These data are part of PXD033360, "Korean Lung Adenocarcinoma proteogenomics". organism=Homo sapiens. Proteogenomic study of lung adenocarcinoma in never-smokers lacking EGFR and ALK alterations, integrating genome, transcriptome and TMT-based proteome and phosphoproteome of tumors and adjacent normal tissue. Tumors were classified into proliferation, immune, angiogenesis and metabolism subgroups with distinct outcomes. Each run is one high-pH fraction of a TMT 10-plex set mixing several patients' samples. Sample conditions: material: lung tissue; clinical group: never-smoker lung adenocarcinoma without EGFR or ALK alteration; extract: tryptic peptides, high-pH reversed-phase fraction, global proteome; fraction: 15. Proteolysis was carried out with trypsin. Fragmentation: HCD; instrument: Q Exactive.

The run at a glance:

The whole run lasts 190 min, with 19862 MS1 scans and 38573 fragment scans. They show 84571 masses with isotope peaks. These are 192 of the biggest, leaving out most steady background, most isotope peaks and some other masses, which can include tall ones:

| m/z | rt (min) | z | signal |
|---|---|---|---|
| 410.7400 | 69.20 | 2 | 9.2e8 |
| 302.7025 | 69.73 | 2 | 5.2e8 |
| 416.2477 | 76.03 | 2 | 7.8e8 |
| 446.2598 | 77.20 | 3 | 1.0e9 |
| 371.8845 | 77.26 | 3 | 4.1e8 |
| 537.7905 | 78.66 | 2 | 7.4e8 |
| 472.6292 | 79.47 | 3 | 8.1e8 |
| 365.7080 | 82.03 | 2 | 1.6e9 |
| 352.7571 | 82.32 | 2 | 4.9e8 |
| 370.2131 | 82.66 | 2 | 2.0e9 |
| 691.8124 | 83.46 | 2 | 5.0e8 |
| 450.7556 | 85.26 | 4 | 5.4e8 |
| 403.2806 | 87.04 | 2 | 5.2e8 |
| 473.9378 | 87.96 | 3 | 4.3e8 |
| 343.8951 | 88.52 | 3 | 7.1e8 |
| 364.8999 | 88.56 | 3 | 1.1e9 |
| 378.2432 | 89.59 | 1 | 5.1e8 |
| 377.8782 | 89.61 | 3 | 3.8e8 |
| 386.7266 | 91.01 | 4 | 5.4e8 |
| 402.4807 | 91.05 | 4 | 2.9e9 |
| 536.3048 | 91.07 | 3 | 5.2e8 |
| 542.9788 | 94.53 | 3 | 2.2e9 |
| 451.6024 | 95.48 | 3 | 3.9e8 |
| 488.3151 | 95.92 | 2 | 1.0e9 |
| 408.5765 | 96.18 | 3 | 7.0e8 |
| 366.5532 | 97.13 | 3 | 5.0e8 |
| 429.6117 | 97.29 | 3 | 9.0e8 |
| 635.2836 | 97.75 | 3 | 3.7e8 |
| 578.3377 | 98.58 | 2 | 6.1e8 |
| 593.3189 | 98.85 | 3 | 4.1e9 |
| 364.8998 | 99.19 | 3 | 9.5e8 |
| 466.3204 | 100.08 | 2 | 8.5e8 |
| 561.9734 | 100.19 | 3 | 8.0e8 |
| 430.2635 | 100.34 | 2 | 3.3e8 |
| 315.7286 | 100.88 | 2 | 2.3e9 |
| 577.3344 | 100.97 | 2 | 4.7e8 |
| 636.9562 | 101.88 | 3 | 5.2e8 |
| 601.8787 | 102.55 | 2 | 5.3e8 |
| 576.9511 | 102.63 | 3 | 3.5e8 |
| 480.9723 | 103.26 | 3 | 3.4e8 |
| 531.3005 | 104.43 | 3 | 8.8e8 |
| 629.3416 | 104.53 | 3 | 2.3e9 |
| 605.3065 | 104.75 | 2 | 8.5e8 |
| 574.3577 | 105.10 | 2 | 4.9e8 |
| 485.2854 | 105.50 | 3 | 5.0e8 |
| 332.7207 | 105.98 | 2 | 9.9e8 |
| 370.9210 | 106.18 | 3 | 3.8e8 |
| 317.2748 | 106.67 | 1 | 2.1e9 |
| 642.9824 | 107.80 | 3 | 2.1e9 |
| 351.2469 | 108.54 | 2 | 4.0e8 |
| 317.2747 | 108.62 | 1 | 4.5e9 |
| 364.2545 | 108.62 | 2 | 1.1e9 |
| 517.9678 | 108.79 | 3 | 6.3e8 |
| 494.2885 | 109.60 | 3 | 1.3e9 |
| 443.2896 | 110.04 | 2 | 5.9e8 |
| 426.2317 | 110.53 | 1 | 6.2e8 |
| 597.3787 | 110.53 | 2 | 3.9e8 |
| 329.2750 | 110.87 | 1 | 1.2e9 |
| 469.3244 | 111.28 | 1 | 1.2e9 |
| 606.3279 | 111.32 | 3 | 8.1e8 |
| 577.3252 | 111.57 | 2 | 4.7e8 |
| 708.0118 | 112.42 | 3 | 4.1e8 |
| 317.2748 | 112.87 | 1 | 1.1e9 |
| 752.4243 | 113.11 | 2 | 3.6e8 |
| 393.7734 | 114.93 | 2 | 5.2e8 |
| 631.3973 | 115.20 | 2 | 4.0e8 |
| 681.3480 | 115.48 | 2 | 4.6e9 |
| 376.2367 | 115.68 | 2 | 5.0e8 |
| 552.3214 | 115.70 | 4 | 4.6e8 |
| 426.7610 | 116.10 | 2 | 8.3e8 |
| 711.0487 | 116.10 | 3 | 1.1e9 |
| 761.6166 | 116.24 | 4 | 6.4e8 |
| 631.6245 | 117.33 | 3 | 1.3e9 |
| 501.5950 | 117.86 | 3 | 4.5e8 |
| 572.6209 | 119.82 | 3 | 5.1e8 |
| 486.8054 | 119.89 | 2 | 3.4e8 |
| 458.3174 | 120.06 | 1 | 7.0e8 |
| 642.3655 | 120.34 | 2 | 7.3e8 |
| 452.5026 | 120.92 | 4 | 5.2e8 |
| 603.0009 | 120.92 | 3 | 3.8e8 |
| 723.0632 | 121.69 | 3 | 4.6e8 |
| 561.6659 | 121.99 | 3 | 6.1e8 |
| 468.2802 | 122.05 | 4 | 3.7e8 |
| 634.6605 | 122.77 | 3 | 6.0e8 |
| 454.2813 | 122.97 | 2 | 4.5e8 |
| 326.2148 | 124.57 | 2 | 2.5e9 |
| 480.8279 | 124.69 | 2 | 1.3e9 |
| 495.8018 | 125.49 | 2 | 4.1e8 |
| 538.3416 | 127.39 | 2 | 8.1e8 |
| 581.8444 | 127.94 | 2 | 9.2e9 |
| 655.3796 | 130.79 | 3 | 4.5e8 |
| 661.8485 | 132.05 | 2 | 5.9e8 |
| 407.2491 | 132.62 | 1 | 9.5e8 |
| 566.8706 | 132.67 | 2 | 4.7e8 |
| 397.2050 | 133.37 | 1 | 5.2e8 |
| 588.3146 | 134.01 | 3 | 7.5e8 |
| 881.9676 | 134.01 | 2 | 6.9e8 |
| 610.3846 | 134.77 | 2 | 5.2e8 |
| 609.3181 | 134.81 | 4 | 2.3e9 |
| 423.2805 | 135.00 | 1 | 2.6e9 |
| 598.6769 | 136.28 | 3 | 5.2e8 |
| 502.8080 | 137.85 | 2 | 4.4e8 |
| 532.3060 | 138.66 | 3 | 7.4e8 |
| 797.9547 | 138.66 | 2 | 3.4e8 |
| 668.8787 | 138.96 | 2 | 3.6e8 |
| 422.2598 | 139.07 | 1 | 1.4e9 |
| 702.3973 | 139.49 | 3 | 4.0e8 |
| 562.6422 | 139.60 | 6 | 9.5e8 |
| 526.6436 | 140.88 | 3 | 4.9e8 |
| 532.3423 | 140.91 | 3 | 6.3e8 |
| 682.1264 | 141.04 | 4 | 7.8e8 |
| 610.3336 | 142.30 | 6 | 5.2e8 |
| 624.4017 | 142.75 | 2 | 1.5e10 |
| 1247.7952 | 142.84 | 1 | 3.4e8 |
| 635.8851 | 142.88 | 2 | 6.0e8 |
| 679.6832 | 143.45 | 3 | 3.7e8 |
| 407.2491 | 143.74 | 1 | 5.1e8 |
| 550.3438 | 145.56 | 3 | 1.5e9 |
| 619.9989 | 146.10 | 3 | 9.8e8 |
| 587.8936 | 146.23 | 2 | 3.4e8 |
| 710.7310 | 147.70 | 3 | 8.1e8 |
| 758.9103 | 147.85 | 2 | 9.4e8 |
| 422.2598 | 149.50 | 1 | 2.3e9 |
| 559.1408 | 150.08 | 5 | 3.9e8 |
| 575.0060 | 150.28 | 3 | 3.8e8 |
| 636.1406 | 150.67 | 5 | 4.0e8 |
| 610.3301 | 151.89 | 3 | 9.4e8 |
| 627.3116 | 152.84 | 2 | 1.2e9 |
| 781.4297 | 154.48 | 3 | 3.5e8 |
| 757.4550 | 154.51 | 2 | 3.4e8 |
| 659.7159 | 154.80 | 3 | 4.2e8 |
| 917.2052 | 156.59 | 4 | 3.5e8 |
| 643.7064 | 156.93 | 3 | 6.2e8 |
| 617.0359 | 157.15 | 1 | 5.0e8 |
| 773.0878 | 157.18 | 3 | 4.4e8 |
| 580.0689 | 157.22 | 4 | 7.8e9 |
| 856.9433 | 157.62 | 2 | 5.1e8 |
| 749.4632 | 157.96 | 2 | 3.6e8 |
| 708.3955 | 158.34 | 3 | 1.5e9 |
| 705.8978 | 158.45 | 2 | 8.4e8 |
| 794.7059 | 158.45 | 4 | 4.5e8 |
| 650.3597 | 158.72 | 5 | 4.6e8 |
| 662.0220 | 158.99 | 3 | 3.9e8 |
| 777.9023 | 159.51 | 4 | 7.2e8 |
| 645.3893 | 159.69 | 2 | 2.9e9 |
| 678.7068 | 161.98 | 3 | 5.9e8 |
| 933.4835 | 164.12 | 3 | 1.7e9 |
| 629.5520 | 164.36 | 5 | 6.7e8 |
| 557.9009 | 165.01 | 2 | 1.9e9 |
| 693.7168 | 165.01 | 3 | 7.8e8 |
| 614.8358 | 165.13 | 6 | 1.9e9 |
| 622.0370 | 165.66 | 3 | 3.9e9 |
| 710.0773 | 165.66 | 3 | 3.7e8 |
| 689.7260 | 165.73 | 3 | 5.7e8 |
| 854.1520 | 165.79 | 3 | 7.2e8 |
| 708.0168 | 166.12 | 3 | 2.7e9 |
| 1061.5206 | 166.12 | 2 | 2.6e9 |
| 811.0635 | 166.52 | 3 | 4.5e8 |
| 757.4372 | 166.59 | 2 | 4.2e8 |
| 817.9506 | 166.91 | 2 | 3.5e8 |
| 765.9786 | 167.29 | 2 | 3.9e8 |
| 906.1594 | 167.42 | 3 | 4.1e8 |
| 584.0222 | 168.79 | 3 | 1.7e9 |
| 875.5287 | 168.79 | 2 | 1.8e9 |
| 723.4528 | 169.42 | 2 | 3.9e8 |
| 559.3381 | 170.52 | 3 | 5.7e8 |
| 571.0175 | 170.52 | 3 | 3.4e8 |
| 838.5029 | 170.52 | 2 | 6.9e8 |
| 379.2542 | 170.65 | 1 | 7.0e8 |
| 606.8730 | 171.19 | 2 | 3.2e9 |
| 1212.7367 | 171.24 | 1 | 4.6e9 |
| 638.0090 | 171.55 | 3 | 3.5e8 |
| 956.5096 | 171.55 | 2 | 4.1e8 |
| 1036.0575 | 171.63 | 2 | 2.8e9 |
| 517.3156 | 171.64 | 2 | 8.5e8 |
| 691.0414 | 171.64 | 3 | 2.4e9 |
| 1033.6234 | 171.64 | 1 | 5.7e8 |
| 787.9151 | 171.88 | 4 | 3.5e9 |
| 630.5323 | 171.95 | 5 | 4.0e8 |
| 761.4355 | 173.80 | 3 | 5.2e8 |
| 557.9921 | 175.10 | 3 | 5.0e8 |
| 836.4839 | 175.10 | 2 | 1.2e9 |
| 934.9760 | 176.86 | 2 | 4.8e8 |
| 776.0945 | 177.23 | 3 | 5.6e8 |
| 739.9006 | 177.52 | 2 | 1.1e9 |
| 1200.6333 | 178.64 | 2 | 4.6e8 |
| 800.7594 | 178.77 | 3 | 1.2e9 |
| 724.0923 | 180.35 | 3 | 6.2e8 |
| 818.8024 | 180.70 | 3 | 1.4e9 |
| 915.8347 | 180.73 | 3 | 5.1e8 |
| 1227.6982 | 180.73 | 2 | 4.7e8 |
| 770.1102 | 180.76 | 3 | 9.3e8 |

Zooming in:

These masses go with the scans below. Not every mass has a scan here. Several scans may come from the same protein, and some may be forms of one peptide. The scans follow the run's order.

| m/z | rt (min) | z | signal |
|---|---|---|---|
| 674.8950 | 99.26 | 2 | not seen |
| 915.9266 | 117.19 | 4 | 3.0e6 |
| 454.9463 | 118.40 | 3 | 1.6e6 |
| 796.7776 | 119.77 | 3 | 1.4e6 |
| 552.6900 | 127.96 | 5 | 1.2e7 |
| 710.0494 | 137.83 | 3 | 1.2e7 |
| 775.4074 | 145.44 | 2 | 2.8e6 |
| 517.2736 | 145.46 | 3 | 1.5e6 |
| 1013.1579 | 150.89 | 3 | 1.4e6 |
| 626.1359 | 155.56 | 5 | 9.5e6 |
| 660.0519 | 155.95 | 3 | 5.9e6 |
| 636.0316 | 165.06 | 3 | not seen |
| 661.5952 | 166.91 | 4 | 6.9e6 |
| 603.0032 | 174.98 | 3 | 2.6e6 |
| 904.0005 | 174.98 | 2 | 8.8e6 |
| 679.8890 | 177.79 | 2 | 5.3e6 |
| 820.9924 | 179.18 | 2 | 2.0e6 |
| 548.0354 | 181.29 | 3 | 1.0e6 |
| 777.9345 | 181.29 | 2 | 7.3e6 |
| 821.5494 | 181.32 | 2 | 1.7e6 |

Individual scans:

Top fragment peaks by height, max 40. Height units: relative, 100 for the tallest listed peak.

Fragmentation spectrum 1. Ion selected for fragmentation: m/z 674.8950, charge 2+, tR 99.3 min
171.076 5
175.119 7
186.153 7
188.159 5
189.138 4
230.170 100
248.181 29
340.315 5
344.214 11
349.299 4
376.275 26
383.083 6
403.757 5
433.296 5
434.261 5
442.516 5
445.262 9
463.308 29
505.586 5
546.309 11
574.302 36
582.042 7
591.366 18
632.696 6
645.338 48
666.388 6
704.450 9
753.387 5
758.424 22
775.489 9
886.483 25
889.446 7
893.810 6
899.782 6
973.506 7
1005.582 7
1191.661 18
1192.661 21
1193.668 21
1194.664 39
Ion assignments:
* 376.275 = y1
* 463.308 = y2
* 591.366 = y3
* 704.450 = y4
* 775.489 = y5
* 1005.582 = y7
* 344.214 = b1
* 445.262 = b2
* 574.302 = b3
* 645.338 = b4
* 758.424 = b5
* 886.483 = b6
* 973.506 = b7
* 546.309 = a3
* 666.388 = prec-NH3++
* 230.170 = whole tag
Interpretation: (+229.16)-NTEALQSK(+229.16)
Assignment confidence: 99%
From: 2,4-dienoyl-CoA reductase [(3E)-enoyl-CoA-producing], mitochondrial (DECR1, Q16698)

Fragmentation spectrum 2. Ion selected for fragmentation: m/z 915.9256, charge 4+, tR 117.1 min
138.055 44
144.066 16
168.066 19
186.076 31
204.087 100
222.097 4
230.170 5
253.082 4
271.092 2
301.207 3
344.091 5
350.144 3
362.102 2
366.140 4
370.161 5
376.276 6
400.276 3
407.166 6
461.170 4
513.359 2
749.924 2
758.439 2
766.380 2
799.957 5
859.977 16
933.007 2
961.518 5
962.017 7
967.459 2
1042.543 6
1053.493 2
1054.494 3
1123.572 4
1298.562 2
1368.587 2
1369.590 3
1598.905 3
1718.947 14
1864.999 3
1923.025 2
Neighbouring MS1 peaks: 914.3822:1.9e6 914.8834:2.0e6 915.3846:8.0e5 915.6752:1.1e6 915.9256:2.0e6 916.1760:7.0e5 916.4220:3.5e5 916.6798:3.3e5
Ion assignments:
* 301.207 = b1
* 400.276 = b2
* 513.359 = b3
* 138.055 = oxonium HexNAc fragment
* 144.066 = oxonium HexNAc fragment
* 168.066 = oxonium HexNAc-2H2O
* 186.076 = oxonium HexNAc-H2O
* 204.087 = oxonium HexNAc
* 366.140 = oxonium HexHexNAc
* 758.439 = Y0++
* 859.977 = Y1++
* 933.007 = Y1+Fuc++
* 961.518 = Y2++
* 1042.543 = Y3++
* 1123.572 = Y4++
* 1718.947 = Y1
* 1864.999 = Y1+Fuc
* 230.170 = whole tag
* 962.017 = Y2++ isotope
Interpretation: (+229.16)-AVLVNNITTGER with an N-glycan of about 2143 Da, composition not settled, taking the precursor as the M+2 isotope peak
Assignment confidence: 90%
From: Golgi membrane protein 1 (GOLM1, Q8NBJ4)

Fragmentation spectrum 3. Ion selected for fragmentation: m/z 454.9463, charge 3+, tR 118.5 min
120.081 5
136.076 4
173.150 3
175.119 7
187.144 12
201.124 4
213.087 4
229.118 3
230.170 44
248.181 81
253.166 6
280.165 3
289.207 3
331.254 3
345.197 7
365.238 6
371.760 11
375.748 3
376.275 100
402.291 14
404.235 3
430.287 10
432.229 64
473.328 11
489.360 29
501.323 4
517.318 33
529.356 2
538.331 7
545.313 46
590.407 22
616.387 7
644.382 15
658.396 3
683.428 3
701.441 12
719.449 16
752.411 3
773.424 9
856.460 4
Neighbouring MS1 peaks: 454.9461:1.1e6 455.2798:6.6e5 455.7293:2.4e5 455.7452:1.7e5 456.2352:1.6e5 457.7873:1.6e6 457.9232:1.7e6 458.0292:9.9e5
Ion assignments:
* 376.275 = y1
* 489.360 = y2
* 590.407 = y3
* 719.449 = y4
* 345.197 = b1
* 432.229 = b2
* 545.313 = b3
* 644.382 = b4
* 773.424 = b5
* 701.441 = y4-H2O
* 856.460 = b6-H2O
* 404.235 = a2
* 517.318 = a3
* 616.387 = a4
* 201.124 = internal-SI
* 229.118 = internal-VE
* 230.170 = whole tag
Interpretation: (+229.16)-DSIVETLK(+229.16)
Assignment confidence: 99%
From: ATP-dependent RNA helicase DHX29 (DHX29, Q7Z478)

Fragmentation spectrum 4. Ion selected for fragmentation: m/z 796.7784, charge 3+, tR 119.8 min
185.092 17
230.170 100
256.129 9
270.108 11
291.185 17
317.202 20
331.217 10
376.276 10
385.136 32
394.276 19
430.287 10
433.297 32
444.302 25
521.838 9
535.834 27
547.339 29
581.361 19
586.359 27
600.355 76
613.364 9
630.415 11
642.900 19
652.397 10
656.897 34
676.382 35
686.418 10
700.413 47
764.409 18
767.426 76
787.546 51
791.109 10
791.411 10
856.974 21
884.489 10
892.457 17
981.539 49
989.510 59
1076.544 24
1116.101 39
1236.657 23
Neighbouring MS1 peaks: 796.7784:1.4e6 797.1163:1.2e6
Ion assignments:
* 376.276 = y1
* 433.297 = y2
* 547.339 = y3
* 676.382 = y4
* 791.411 = y5
* 892.457 = y6
* 989.510 = y7
* 1076.544 = y8
* 317.202 = b1
* 430.287 = b2
* 787.546 = b3
* 394.276 = b3++
* 535.834 = b6++
* 600.355 = b7++
* 656.897 = b8++
* 700.413 = b9++
* 856.974 = b12++
* 791.109 = prec-NH3+++
* 185.092 = internal-SP
* 230.170 = whole tag
Interpretation: (+229.16)-SLK(+229.16)PGEELSPTDENGK(+229.16)
Assignment confidence: 99%
From: Aldo-keto reductase family 1 member C3 (AKR1C3, P42330)

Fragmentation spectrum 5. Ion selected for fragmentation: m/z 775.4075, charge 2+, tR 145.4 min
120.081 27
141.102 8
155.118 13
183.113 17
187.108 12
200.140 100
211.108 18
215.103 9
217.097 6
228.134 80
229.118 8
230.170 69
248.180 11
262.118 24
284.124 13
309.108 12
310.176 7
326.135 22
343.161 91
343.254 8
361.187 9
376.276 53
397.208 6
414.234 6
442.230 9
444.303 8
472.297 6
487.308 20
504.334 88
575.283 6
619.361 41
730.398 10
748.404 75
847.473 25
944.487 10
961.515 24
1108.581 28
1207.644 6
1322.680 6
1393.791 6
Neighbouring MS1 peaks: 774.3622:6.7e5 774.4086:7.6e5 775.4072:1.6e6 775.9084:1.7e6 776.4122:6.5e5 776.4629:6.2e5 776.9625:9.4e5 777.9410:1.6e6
Ion assignments:
* 376.276 = y1
* 504.334 = y2
* 619.361 = y3
* 748.404 = y4
* 847.473 = y5
* 961.515 = y6
* 1108.581 = y7
* 1207.644 = y8
* 1322.680 = y9
* 228.134 = b2
* 343.161 = b3
* 442.230 = b4
* 487.308 = y2-NH3
* 730.398 = y4-H2O
* 944.487 = y6-NH3
* 211.108 = b2-NH3
* 326.135 = b3-NH3
* 200.140 = a2
* 414.234 = a4
* 187.108 = internal-DV-CO
* 215.103 = internal-DV
* 229.118 = internal-ID
* 262.118 = internal-FN
* 361.187 = internal-VFN
* 120.081 = Imm-F
* 230.170 = whole tag
Interpretation: NIDVFNVEDQK(+229.16)
Assignment confidence: 99%
From: Golgi membrane protein 1 (GOLM1, Q8NBJ4)

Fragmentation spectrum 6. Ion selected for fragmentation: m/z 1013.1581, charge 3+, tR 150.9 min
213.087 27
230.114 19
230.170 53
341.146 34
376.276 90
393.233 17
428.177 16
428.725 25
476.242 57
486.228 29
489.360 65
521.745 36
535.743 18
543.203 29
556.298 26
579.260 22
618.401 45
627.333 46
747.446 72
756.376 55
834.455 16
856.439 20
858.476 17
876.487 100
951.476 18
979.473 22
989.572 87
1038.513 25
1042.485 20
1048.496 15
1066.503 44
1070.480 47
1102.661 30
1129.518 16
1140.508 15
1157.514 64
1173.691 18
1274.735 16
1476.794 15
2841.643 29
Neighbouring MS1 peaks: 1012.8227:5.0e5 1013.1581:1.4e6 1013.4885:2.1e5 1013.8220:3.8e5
Ion assignments:
* 376.276 = y1
* 489.360 = y2
* 618.401 = y3
* 747.446 = y4
* 876.487 = y5
* 989.572 = y6
* 1102.661 = y7
* 1173.691 = y8
* 1274.735 = y9
* 1476.794 = y11
* 393.233 = b1
* 556.298 = b2
* 627.333 = b3
* 756.376 = b4
* 858.476 = y5-H2O
* 1070.480 = b7-CH4SO
* 1157.514 = b8-CH4SO
* 213.087 = internal-PD
* 341.146 = internal-PDQ
* 428.177 = internal-SPDQ
* 543.203 = internal-PDQSD
* 230.170 = whole tag
Interpretation: (+229.16)-YYAEM(+15.99)C(+57.02)ASPDQSDTALLEEELK(+229.16)
Assignment confidence: 90%
From: Glucose 1,6-bisphosphate synthase (PGM2L1, Q6PCE3)

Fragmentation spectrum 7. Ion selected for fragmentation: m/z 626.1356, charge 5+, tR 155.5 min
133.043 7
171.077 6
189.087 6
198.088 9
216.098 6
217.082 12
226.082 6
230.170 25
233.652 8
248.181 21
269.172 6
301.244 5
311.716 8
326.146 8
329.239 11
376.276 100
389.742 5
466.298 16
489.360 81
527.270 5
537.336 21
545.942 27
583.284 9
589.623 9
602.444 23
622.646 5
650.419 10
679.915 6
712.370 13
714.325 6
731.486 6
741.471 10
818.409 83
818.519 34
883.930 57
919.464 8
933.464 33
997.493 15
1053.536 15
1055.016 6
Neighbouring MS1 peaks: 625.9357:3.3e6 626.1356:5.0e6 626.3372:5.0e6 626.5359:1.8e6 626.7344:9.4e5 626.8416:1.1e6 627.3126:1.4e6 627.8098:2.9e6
Ion assignments:
* 376.276 = y1
* 489.360 = y2
* 602.444 = y3
* 731.486 = y4
* 818.519 = y5
* 329.239 = b1
* 466.298 = b2
* 233.652 = b2++
* 537.336 = b3
* 269.172 = b3++
* 650.419 = b4
* 389.742 = b5++
* 1053.536 = b7
* 527.270 = b7++
* 712.370 = b10++
* 818.409 = b12++
* 545.942 = b12+++
* 883.930 = b13++
* 589.623 = b13+++
* 933.464 = b14++
* 622.646 = b14+++
* 997.493 = b15++
* 301.244 = a1
* 189.087 = internal-SE-CO
* 198.088 = internal-NT-H2O
* 216.098 = internal-NT
* 217.082 = internal-SE
* 133.043 = Imm-C(cam)
* 230.170 = whole tag
Interpretation: (+229.16)-VHAIQC(+57.02)DVRDPDMVQNTVSELIK(+229.16) as its M+1 isotope
Assignment confidence: 95%
From: 2,4-dienoyl-CoA reductase [(3E)-enoyl-CoA-producing], mitochondrial (DECR1, Q16698)

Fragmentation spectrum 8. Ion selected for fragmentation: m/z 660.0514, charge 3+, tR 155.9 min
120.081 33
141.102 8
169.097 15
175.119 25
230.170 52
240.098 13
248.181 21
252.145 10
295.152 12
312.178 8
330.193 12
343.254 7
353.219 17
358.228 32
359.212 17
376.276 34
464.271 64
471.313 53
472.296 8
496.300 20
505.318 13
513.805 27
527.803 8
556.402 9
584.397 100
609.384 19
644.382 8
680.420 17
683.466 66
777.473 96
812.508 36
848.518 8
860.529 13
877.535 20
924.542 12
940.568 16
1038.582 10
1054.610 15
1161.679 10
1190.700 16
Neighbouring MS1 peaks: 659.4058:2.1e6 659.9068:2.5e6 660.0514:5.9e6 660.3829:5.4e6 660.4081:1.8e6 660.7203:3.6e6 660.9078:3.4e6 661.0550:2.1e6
Ion assignments:
* 175.119 = y1
* 312.178 = y2
* 496.300 = y4
* 609.384 = y5
* 680.420 = y6
* 777.473 = y7
* 924.542 = y8
* 1038.582 = y9
* 358.228 = b1
* 471.313 = b2
* 584.397 = b3
* 683.466 = b4
* 812.508 = b5
* 940.568 = b6
* 1054.610 = b7
* 295.152 = y2-NH3
* 556.402 = a3
* 141.102 = internal-PA-CO
* 169.097 = internal-PA
* 353.219 = internal-PAIA
* 120.081 = Imm-F
* 230.170 = whole tag
Interpretation: (+229.16)-QLLVEQNFPAIAIHR
Assignment confidence: 99%
From: Spliceosome RNA helicase DDX39B (DDX39B, Q13838) (or a close relative)

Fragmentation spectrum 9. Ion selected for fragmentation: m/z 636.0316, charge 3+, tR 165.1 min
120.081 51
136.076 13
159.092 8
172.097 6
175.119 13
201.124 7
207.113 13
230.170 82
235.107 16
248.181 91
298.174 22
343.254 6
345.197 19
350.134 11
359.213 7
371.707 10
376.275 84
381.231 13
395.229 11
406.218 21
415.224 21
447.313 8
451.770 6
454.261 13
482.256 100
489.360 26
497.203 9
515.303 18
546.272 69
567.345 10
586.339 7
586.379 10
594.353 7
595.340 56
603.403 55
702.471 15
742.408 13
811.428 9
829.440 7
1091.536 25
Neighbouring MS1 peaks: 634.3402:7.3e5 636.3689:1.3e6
Ion assignments:
* 376.275 = y1
* 489.360 = y2
* 603.403 = y3
* 702.471 = y4
* 345.197 = b1
* 482.256 = b2
* 595.340 = b3
* 298.174 = b3++
* 742.408 = b4
* 371.707 = b4++
* 829.440 = b5
* 415.224 = b5++
* 1091.536 = b7
* 546.272 = b7++
* 586.379 = y3-NH3
* 811.428 = b5-H2O
* 406.218 = b5-H2O++
* 454.261 = a2
* 567.345 = a3
* 207.113 = internal-FS-CO
* 235.107 = internal-FS
* 350.134 = internal-SFD
* 497.203 = internal-FSFD
* 120.081 = Imm-F
* 230.170 = whole tag
Interpretation: (+229.16)-DHIFSFDLVNIK(+229.16)
Assignment confidence: 99%
From: Semaphorin-3A (SEMA3A, Q14563)

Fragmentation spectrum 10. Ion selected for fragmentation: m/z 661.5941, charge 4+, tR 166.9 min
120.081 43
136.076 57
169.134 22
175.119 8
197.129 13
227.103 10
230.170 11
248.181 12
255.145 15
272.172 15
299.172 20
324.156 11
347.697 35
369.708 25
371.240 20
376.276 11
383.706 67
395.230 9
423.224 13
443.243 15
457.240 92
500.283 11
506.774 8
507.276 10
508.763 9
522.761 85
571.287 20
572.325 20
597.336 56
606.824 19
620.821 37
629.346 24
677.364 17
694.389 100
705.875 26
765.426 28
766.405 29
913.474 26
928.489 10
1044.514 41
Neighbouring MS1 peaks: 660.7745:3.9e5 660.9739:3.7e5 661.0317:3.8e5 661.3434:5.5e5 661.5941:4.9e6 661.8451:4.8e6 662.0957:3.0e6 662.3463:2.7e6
Ion assignments:
* 175.119 = y1
* 272.172 = y2
* 371.240 = y3
* 500.283 = y4
* 597.336 = y5
* 299.172 = y5++
* 694.389 = y6
* 347.697 = y6++
* 765.426 = y7
* 928.489 = y8
* 572.325 = b3
* 629.346 = b4
* 766.405 = b5
* 383.706 = b5++
* 913.474 = b6
* 457.240 = b6++
* 1044.514 = b7
* 522.761 = b7++
* 571.287 = b8++
* 620.821 = b9++
* 677.364 = b10++
* 705.875 = b11++
* 255.145 = y2-NH3
* 169.134 = internal-PV-CO
* 197.129 = internal-PV
* 227.103 = internal-PE
* 324.156 = internal-PPE
* 423.224 = internal-PPEV
* 120.081 = Imm-F
* 136.076 = Imm-Y
* 230.170 = whole tag
Interpretation: (+229.16)-LNDGHFMPVLGFGTYAPPEVPR
Assignment confidence: 99%
From: Aldo-keto reductase family 1 member C3 (AKR1C3, P42330) (or a close relative)

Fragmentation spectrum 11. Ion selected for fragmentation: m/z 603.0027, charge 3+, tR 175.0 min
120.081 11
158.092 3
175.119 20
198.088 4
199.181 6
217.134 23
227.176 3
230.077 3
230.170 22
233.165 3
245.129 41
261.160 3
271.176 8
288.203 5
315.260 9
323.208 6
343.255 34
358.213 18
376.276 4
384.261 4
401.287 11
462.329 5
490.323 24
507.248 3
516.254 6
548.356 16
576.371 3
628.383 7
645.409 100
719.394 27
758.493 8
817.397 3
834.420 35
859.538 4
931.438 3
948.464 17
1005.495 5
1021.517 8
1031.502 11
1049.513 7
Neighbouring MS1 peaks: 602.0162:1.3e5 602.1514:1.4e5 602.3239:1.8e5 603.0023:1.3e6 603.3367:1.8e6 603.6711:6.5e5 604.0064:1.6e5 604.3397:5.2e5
Ion assignments:
* 175.119 = y1
* 288.203 = y2
* 401.287 = y3
* 548.356 = y4
* 645.409 = y5
* 323.208 = y5++
* 758.493 = y6
* 859.538 = y7
* 343.255 = b1
* 490.323 = b2
* 719.394 = b4
* 834.420 = b5
* 948.464 = b6
* 1049.513 = b7
* 158.092 = y1-NH3
* 271.176 = y2-NH3
* 384.261 = y3-NH3
* 628.383 = y5-NH3
* 817.397 = b5-NH3
* 931.438 = b6-NH3
* 1031.502 = b7-H2O
* 315.260 = a1
* 462.329 = a2
* 576.371 = a3
* 1021.517 = a7
* 199.181 = internal-II-CO
* 217.134 = internal-PF-CO
* 227.176 = internal-II
* 230.077 = internal-ND
* 233.165 = internal-FI-CO
* 245.129 = internal-PF
* 261.160 = internal-FI
* 358.213 = internal-IPF
* 120.081 = Imm-F
* 230.170 = whole tag
Interpretation: (+229.16)-LFNDDNTIPFIIR
Assignment confidence: 99%
From: S1 RNA-binding domain-containing protein 1 (SRBD1, Q8N5C6)

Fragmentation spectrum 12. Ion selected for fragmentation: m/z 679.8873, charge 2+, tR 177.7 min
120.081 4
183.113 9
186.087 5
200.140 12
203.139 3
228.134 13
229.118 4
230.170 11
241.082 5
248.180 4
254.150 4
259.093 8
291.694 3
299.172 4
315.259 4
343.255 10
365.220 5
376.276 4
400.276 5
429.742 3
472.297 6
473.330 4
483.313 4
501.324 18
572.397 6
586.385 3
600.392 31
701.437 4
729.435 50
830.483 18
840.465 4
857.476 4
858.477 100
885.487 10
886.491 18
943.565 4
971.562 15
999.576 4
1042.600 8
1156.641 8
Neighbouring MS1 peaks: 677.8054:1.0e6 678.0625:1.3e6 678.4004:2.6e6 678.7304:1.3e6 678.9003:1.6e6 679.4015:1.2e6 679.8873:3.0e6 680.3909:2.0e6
Ion assignments:
* 203.139 = y2
* 343.255 = b1
* 400.276 = b2
* 501.324 = b3
* 600.392 = b4
* 729.435 = b5
* 858.477 = b6
* 971.562 = b7
* 1042.600 = b8
* 1156.641 = b9
* 299.172 = y3-H2O
* 483.313 = b3-H2O
* 840.465 = b6-H2O
* 315.259 = a1
* 473.330 = a3
* 572.397 = a4
* 701.437 = a5
* 830.483 = a6
* 943.565 = a7
* 186.087 = internal-AN
* 200.140 = internal-NL-CO
* 228.134 = internal-NL
* 229.118 = internal-VE
* 241.082 = internal-EE-H2O
* 259.093 = internal-EE
* 230.170 = whole tag
Interpretation: (+229.16)-LGTVEELANLA
Assignment confidence: 99%
From: 2,4-dienoyl-CoA reductase [(3E)-enoyl-CoA-producing], mitochondrial (DECR1, Q16698)

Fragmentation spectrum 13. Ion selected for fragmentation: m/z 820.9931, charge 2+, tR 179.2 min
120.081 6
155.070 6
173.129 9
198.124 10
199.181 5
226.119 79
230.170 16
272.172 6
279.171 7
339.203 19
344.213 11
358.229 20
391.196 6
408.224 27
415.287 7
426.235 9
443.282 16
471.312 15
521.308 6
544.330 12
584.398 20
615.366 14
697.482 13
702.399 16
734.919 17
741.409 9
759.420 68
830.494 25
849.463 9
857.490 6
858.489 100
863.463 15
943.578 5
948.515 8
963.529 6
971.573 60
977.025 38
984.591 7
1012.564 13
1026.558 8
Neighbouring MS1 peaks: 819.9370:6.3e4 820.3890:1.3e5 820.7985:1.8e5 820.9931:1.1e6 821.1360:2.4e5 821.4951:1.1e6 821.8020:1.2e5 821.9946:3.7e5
Ion assignments:
* 344.213 = b1
* 443.282 = b2
* 544.330 = b3
* 615.366 = b4
* 702.399 = b5
* 759.420 = b6
* 858.489 = b7
* 971.573 = b8
* 741.409 = b6-H2O
* 415.287 = a2
* 830.494 = a7
* 943.578 = a8
* 198.124 = internal-PQ-CO
* 226.119 = internal-PQ
* 339.203 = internal-IPQ
* 426.235 = internal-PQIS
* 230.170 = whole tag
Interpretation: (+229.16)-NVTASGVIPQISLI
Assignment confidence: 99%
From: Propionyl-CoA carboxylase beta chain, mitochondrial (PCCB, P05166)

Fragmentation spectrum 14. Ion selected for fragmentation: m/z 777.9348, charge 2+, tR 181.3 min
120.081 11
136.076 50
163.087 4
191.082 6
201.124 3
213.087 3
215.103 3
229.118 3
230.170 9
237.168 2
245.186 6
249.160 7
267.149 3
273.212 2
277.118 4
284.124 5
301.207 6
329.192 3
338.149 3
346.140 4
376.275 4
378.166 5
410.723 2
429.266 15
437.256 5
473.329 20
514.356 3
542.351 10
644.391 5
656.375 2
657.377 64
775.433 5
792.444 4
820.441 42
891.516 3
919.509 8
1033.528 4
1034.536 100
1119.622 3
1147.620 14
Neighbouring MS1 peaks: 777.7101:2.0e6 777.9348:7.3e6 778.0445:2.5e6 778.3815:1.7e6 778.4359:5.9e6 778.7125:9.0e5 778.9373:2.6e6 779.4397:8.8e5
Ion assignments:
* 245.186 = y2
* 301.207 = b1
* 429.266 = b2
* 542.351 = b3
* 657.377 = b4
* 820.441 = b5
* 919.509 = b6
* 1034.536 = b7
* 1147.620 = b8
* 273.212 = a1
* 514.356 = a3
* 792.444 = a5
* 891.516 = a6
* 1119.622 = a8
* 201.124 = internal-LD-CO
* 215.103 = internal-VD
* 229.118 = internal-LD
* 378.166 = internal-DYV
* 136.076 = Imm-Y
* 230.170 = whole tag
Interpretation: (+229.16)-AQLDYVDLYLI
Assignment confidence: 99%
From: Aldo-keto reductase family 1 member C3 (AKR1C3, P42330)

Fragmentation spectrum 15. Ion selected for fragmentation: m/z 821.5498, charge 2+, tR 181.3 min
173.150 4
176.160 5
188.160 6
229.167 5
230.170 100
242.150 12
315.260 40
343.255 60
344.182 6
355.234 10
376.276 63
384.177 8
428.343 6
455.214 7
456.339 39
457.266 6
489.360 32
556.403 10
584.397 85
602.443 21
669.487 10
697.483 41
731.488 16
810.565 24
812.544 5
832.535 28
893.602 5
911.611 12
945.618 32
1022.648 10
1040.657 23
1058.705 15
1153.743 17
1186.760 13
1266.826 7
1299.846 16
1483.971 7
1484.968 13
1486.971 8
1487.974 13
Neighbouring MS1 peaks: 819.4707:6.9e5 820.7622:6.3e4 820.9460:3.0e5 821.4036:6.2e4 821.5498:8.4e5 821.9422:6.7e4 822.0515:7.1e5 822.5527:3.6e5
Ion assignments:
* 376.276 = y1
* 489.360 = y2
* 602.443 = y3
* 731.488 = y4
* 832.535 = y5
* 945.618 = y6
* 1058.705 = y7
* 1186.760 = y8
* 1299.846 = y9
* 343.255 = b1
* 456.339 = b2
* 584.397 = b3
* 697.483 = b4
* 810.565 = b5
* 911.611 = b6
* 1040.657 = b7
* 1153.743 = b8
* 1266.826 = b9
* 893.602 = b6-H2O
* 1022.648 = b7-H2O
* 315.260 = a1
* 428.343 = a2
* 556.403 = a3
* 669.487 = a4
* 812.544 = prec-H2O++
* 242.150 = internal-LQ
* 344.182 = internal-ITE
* 355.234 = internal-LQI
* 457.266 = internal-IITE
* 230.170 = whole tag
Interpretation: (+229.16)-ILQIITELIK(+229.16)
Assignment confidence: 99%
From: ATP-dependent RNA helicase DHX29 (DHX29, Q7Z478)

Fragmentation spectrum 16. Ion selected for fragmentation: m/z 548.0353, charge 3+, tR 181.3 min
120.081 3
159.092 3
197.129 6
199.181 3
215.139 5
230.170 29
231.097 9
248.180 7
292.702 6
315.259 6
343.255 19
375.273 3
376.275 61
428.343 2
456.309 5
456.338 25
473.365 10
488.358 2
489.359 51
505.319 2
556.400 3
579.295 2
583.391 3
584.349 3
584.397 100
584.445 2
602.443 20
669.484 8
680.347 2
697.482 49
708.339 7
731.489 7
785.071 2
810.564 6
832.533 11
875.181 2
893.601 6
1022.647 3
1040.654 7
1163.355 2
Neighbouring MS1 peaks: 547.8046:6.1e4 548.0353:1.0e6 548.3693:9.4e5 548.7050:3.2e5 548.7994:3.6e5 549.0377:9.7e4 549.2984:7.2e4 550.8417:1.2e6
The same neutral mass as scan 15, in a different charge state and at about the same time. The peaks in common include scan 15's b4, b5, b7, y1, y2, y3, y4 and y5.
Ion assignments:
* 376.275 = y1
* 489.359 = y2
* 602.443 = y3
* 731.489 = y4
* 832.533 = y5
* 343.255 = b1
* 456.338 = b2
* 584.397 = b3
* 697.482 = b4
* 810.564 = b5
* 1040.654 = b7
* 893.601 = b6-H2O
* 1022.647 = b7-H2O
* 315.259 = a1
* 428.343 = a2
* 556.400 = a3
* 669.484 = a4
* 197.129 = internal-IT-H2O
* 215.139 = internal-IT
* 231.097 = internal-TE
* 230.170 = whole tag
Interpretation: (+229.16)-ILQIITELIK(+229.16)
Assignment confidence: 99%
From: ATP-dependent RNA helicase DHX29 (DHX29, Q7Z478)

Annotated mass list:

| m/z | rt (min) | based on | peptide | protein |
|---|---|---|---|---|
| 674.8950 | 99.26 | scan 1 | (+229.16)-NTEALQSK(+229.16) | DECR1 |
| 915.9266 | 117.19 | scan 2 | (+229.16)-AVLVNNITTGER carrying about 2143 Da of N-glycan of unsettled composition, taking the precursor as the M+2 isotope peak | GOLM1 |
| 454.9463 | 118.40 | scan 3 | (+229.16)-DSIVETLK(+229.16) | DHX29 |
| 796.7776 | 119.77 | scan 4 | (+229.16)-SLK(+229.16)PGEELSPTDENGK(+229.16) | AKR1C3 |
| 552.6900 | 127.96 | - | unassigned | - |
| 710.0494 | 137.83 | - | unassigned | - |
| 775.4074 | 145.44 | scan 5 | NIDVFNVEDQK(+229.16) | GOLM1 |
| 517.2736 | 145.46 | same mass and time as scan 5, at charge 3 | NIDVFNVEDQK(+229.16) | GOLM1 |
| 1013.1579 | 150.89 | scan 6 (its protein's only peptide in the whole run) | (+229.16)-YYAEM(+15.99)C(+57.02)ASPDQSDTALLEEELK(+229.16) | PGM2L1 (rests on one peptide) |
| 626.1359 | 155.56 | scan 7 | (+229.16)-VHAIQC(+57.02)DVRDPDMVQNTVSELIK(+229.16) as its M+1 isotope | DECR1 |
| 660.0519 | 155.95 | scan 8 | (+229.16)-QLLVEQNFPAIAIHR | DDX39B (or a close relative) |
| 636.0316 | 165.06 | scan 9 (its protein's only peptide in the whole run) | (+229.16)-DHIFSFDLVNIK(+229.16) | SEMA3A (rests on one peptide) |
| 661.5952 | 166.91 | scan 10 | (+229.16)-LNDGHFMPVLGFGTYAPPEVPR | AKR1C3 (or a close relative) |
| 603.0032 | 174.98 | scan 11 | (+229.16)-LFNDDNTIPFIIR | SRBD1 |
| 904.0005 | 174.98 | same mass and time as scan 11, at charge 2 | (+229.16)-LFNDDNTIPFIIR | SRBD1 |
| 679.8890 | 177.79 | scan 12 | (+229.16)-LGTVEELANLA | DECR1 |
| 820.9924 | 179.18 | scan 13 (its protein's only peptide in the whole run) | (+229.16)-NVTASGVIPQISLI | PCCB (rests on one peptide) |
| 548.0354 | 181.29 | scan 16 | (+229.16)-ILQIITELIK(+229.16) | DHX29 |
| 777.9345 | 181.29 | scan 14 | (+229.16)-AQLDYVDLYLI | AKR1C3 |
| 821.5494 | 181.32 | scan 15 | (+229.16)-ILQIITELIK(+229.16) | DHX29 |

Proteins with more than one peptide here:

- Scans 1, 7 and 12: 3 peptides of 2,4-dienoyl-CoA reductase [(3E)-enoyl-CoA-producing], mitochondrial (DECR1, Q16698). These scans cover residues 35-42, 111-133 and 271-281 of its 335 residues.
- Scans 2 and 5: 2 peptides of Golgi membrane protein 1 (GOLM1, Q8NBJ4). These scans cover residues 104-115 and 374-384 of its 401 residues.
- Scans 3, 15 and 16: 2 peptides of ATP-dependent RNA helicase DHX29 (DHX29, Q7Z478). These scans cover residues 579-586 and 1356-1365 of its 1369 residues.
- Scans 4, 10 and 14: 3 peptides of Aldo-keto reductase family 1 member C3 (AKR1C3, P42330). These scans cover residues 10-31, 106-116 and 121-136 of its 323 residues. 1 of the peptides could also come from a close relative.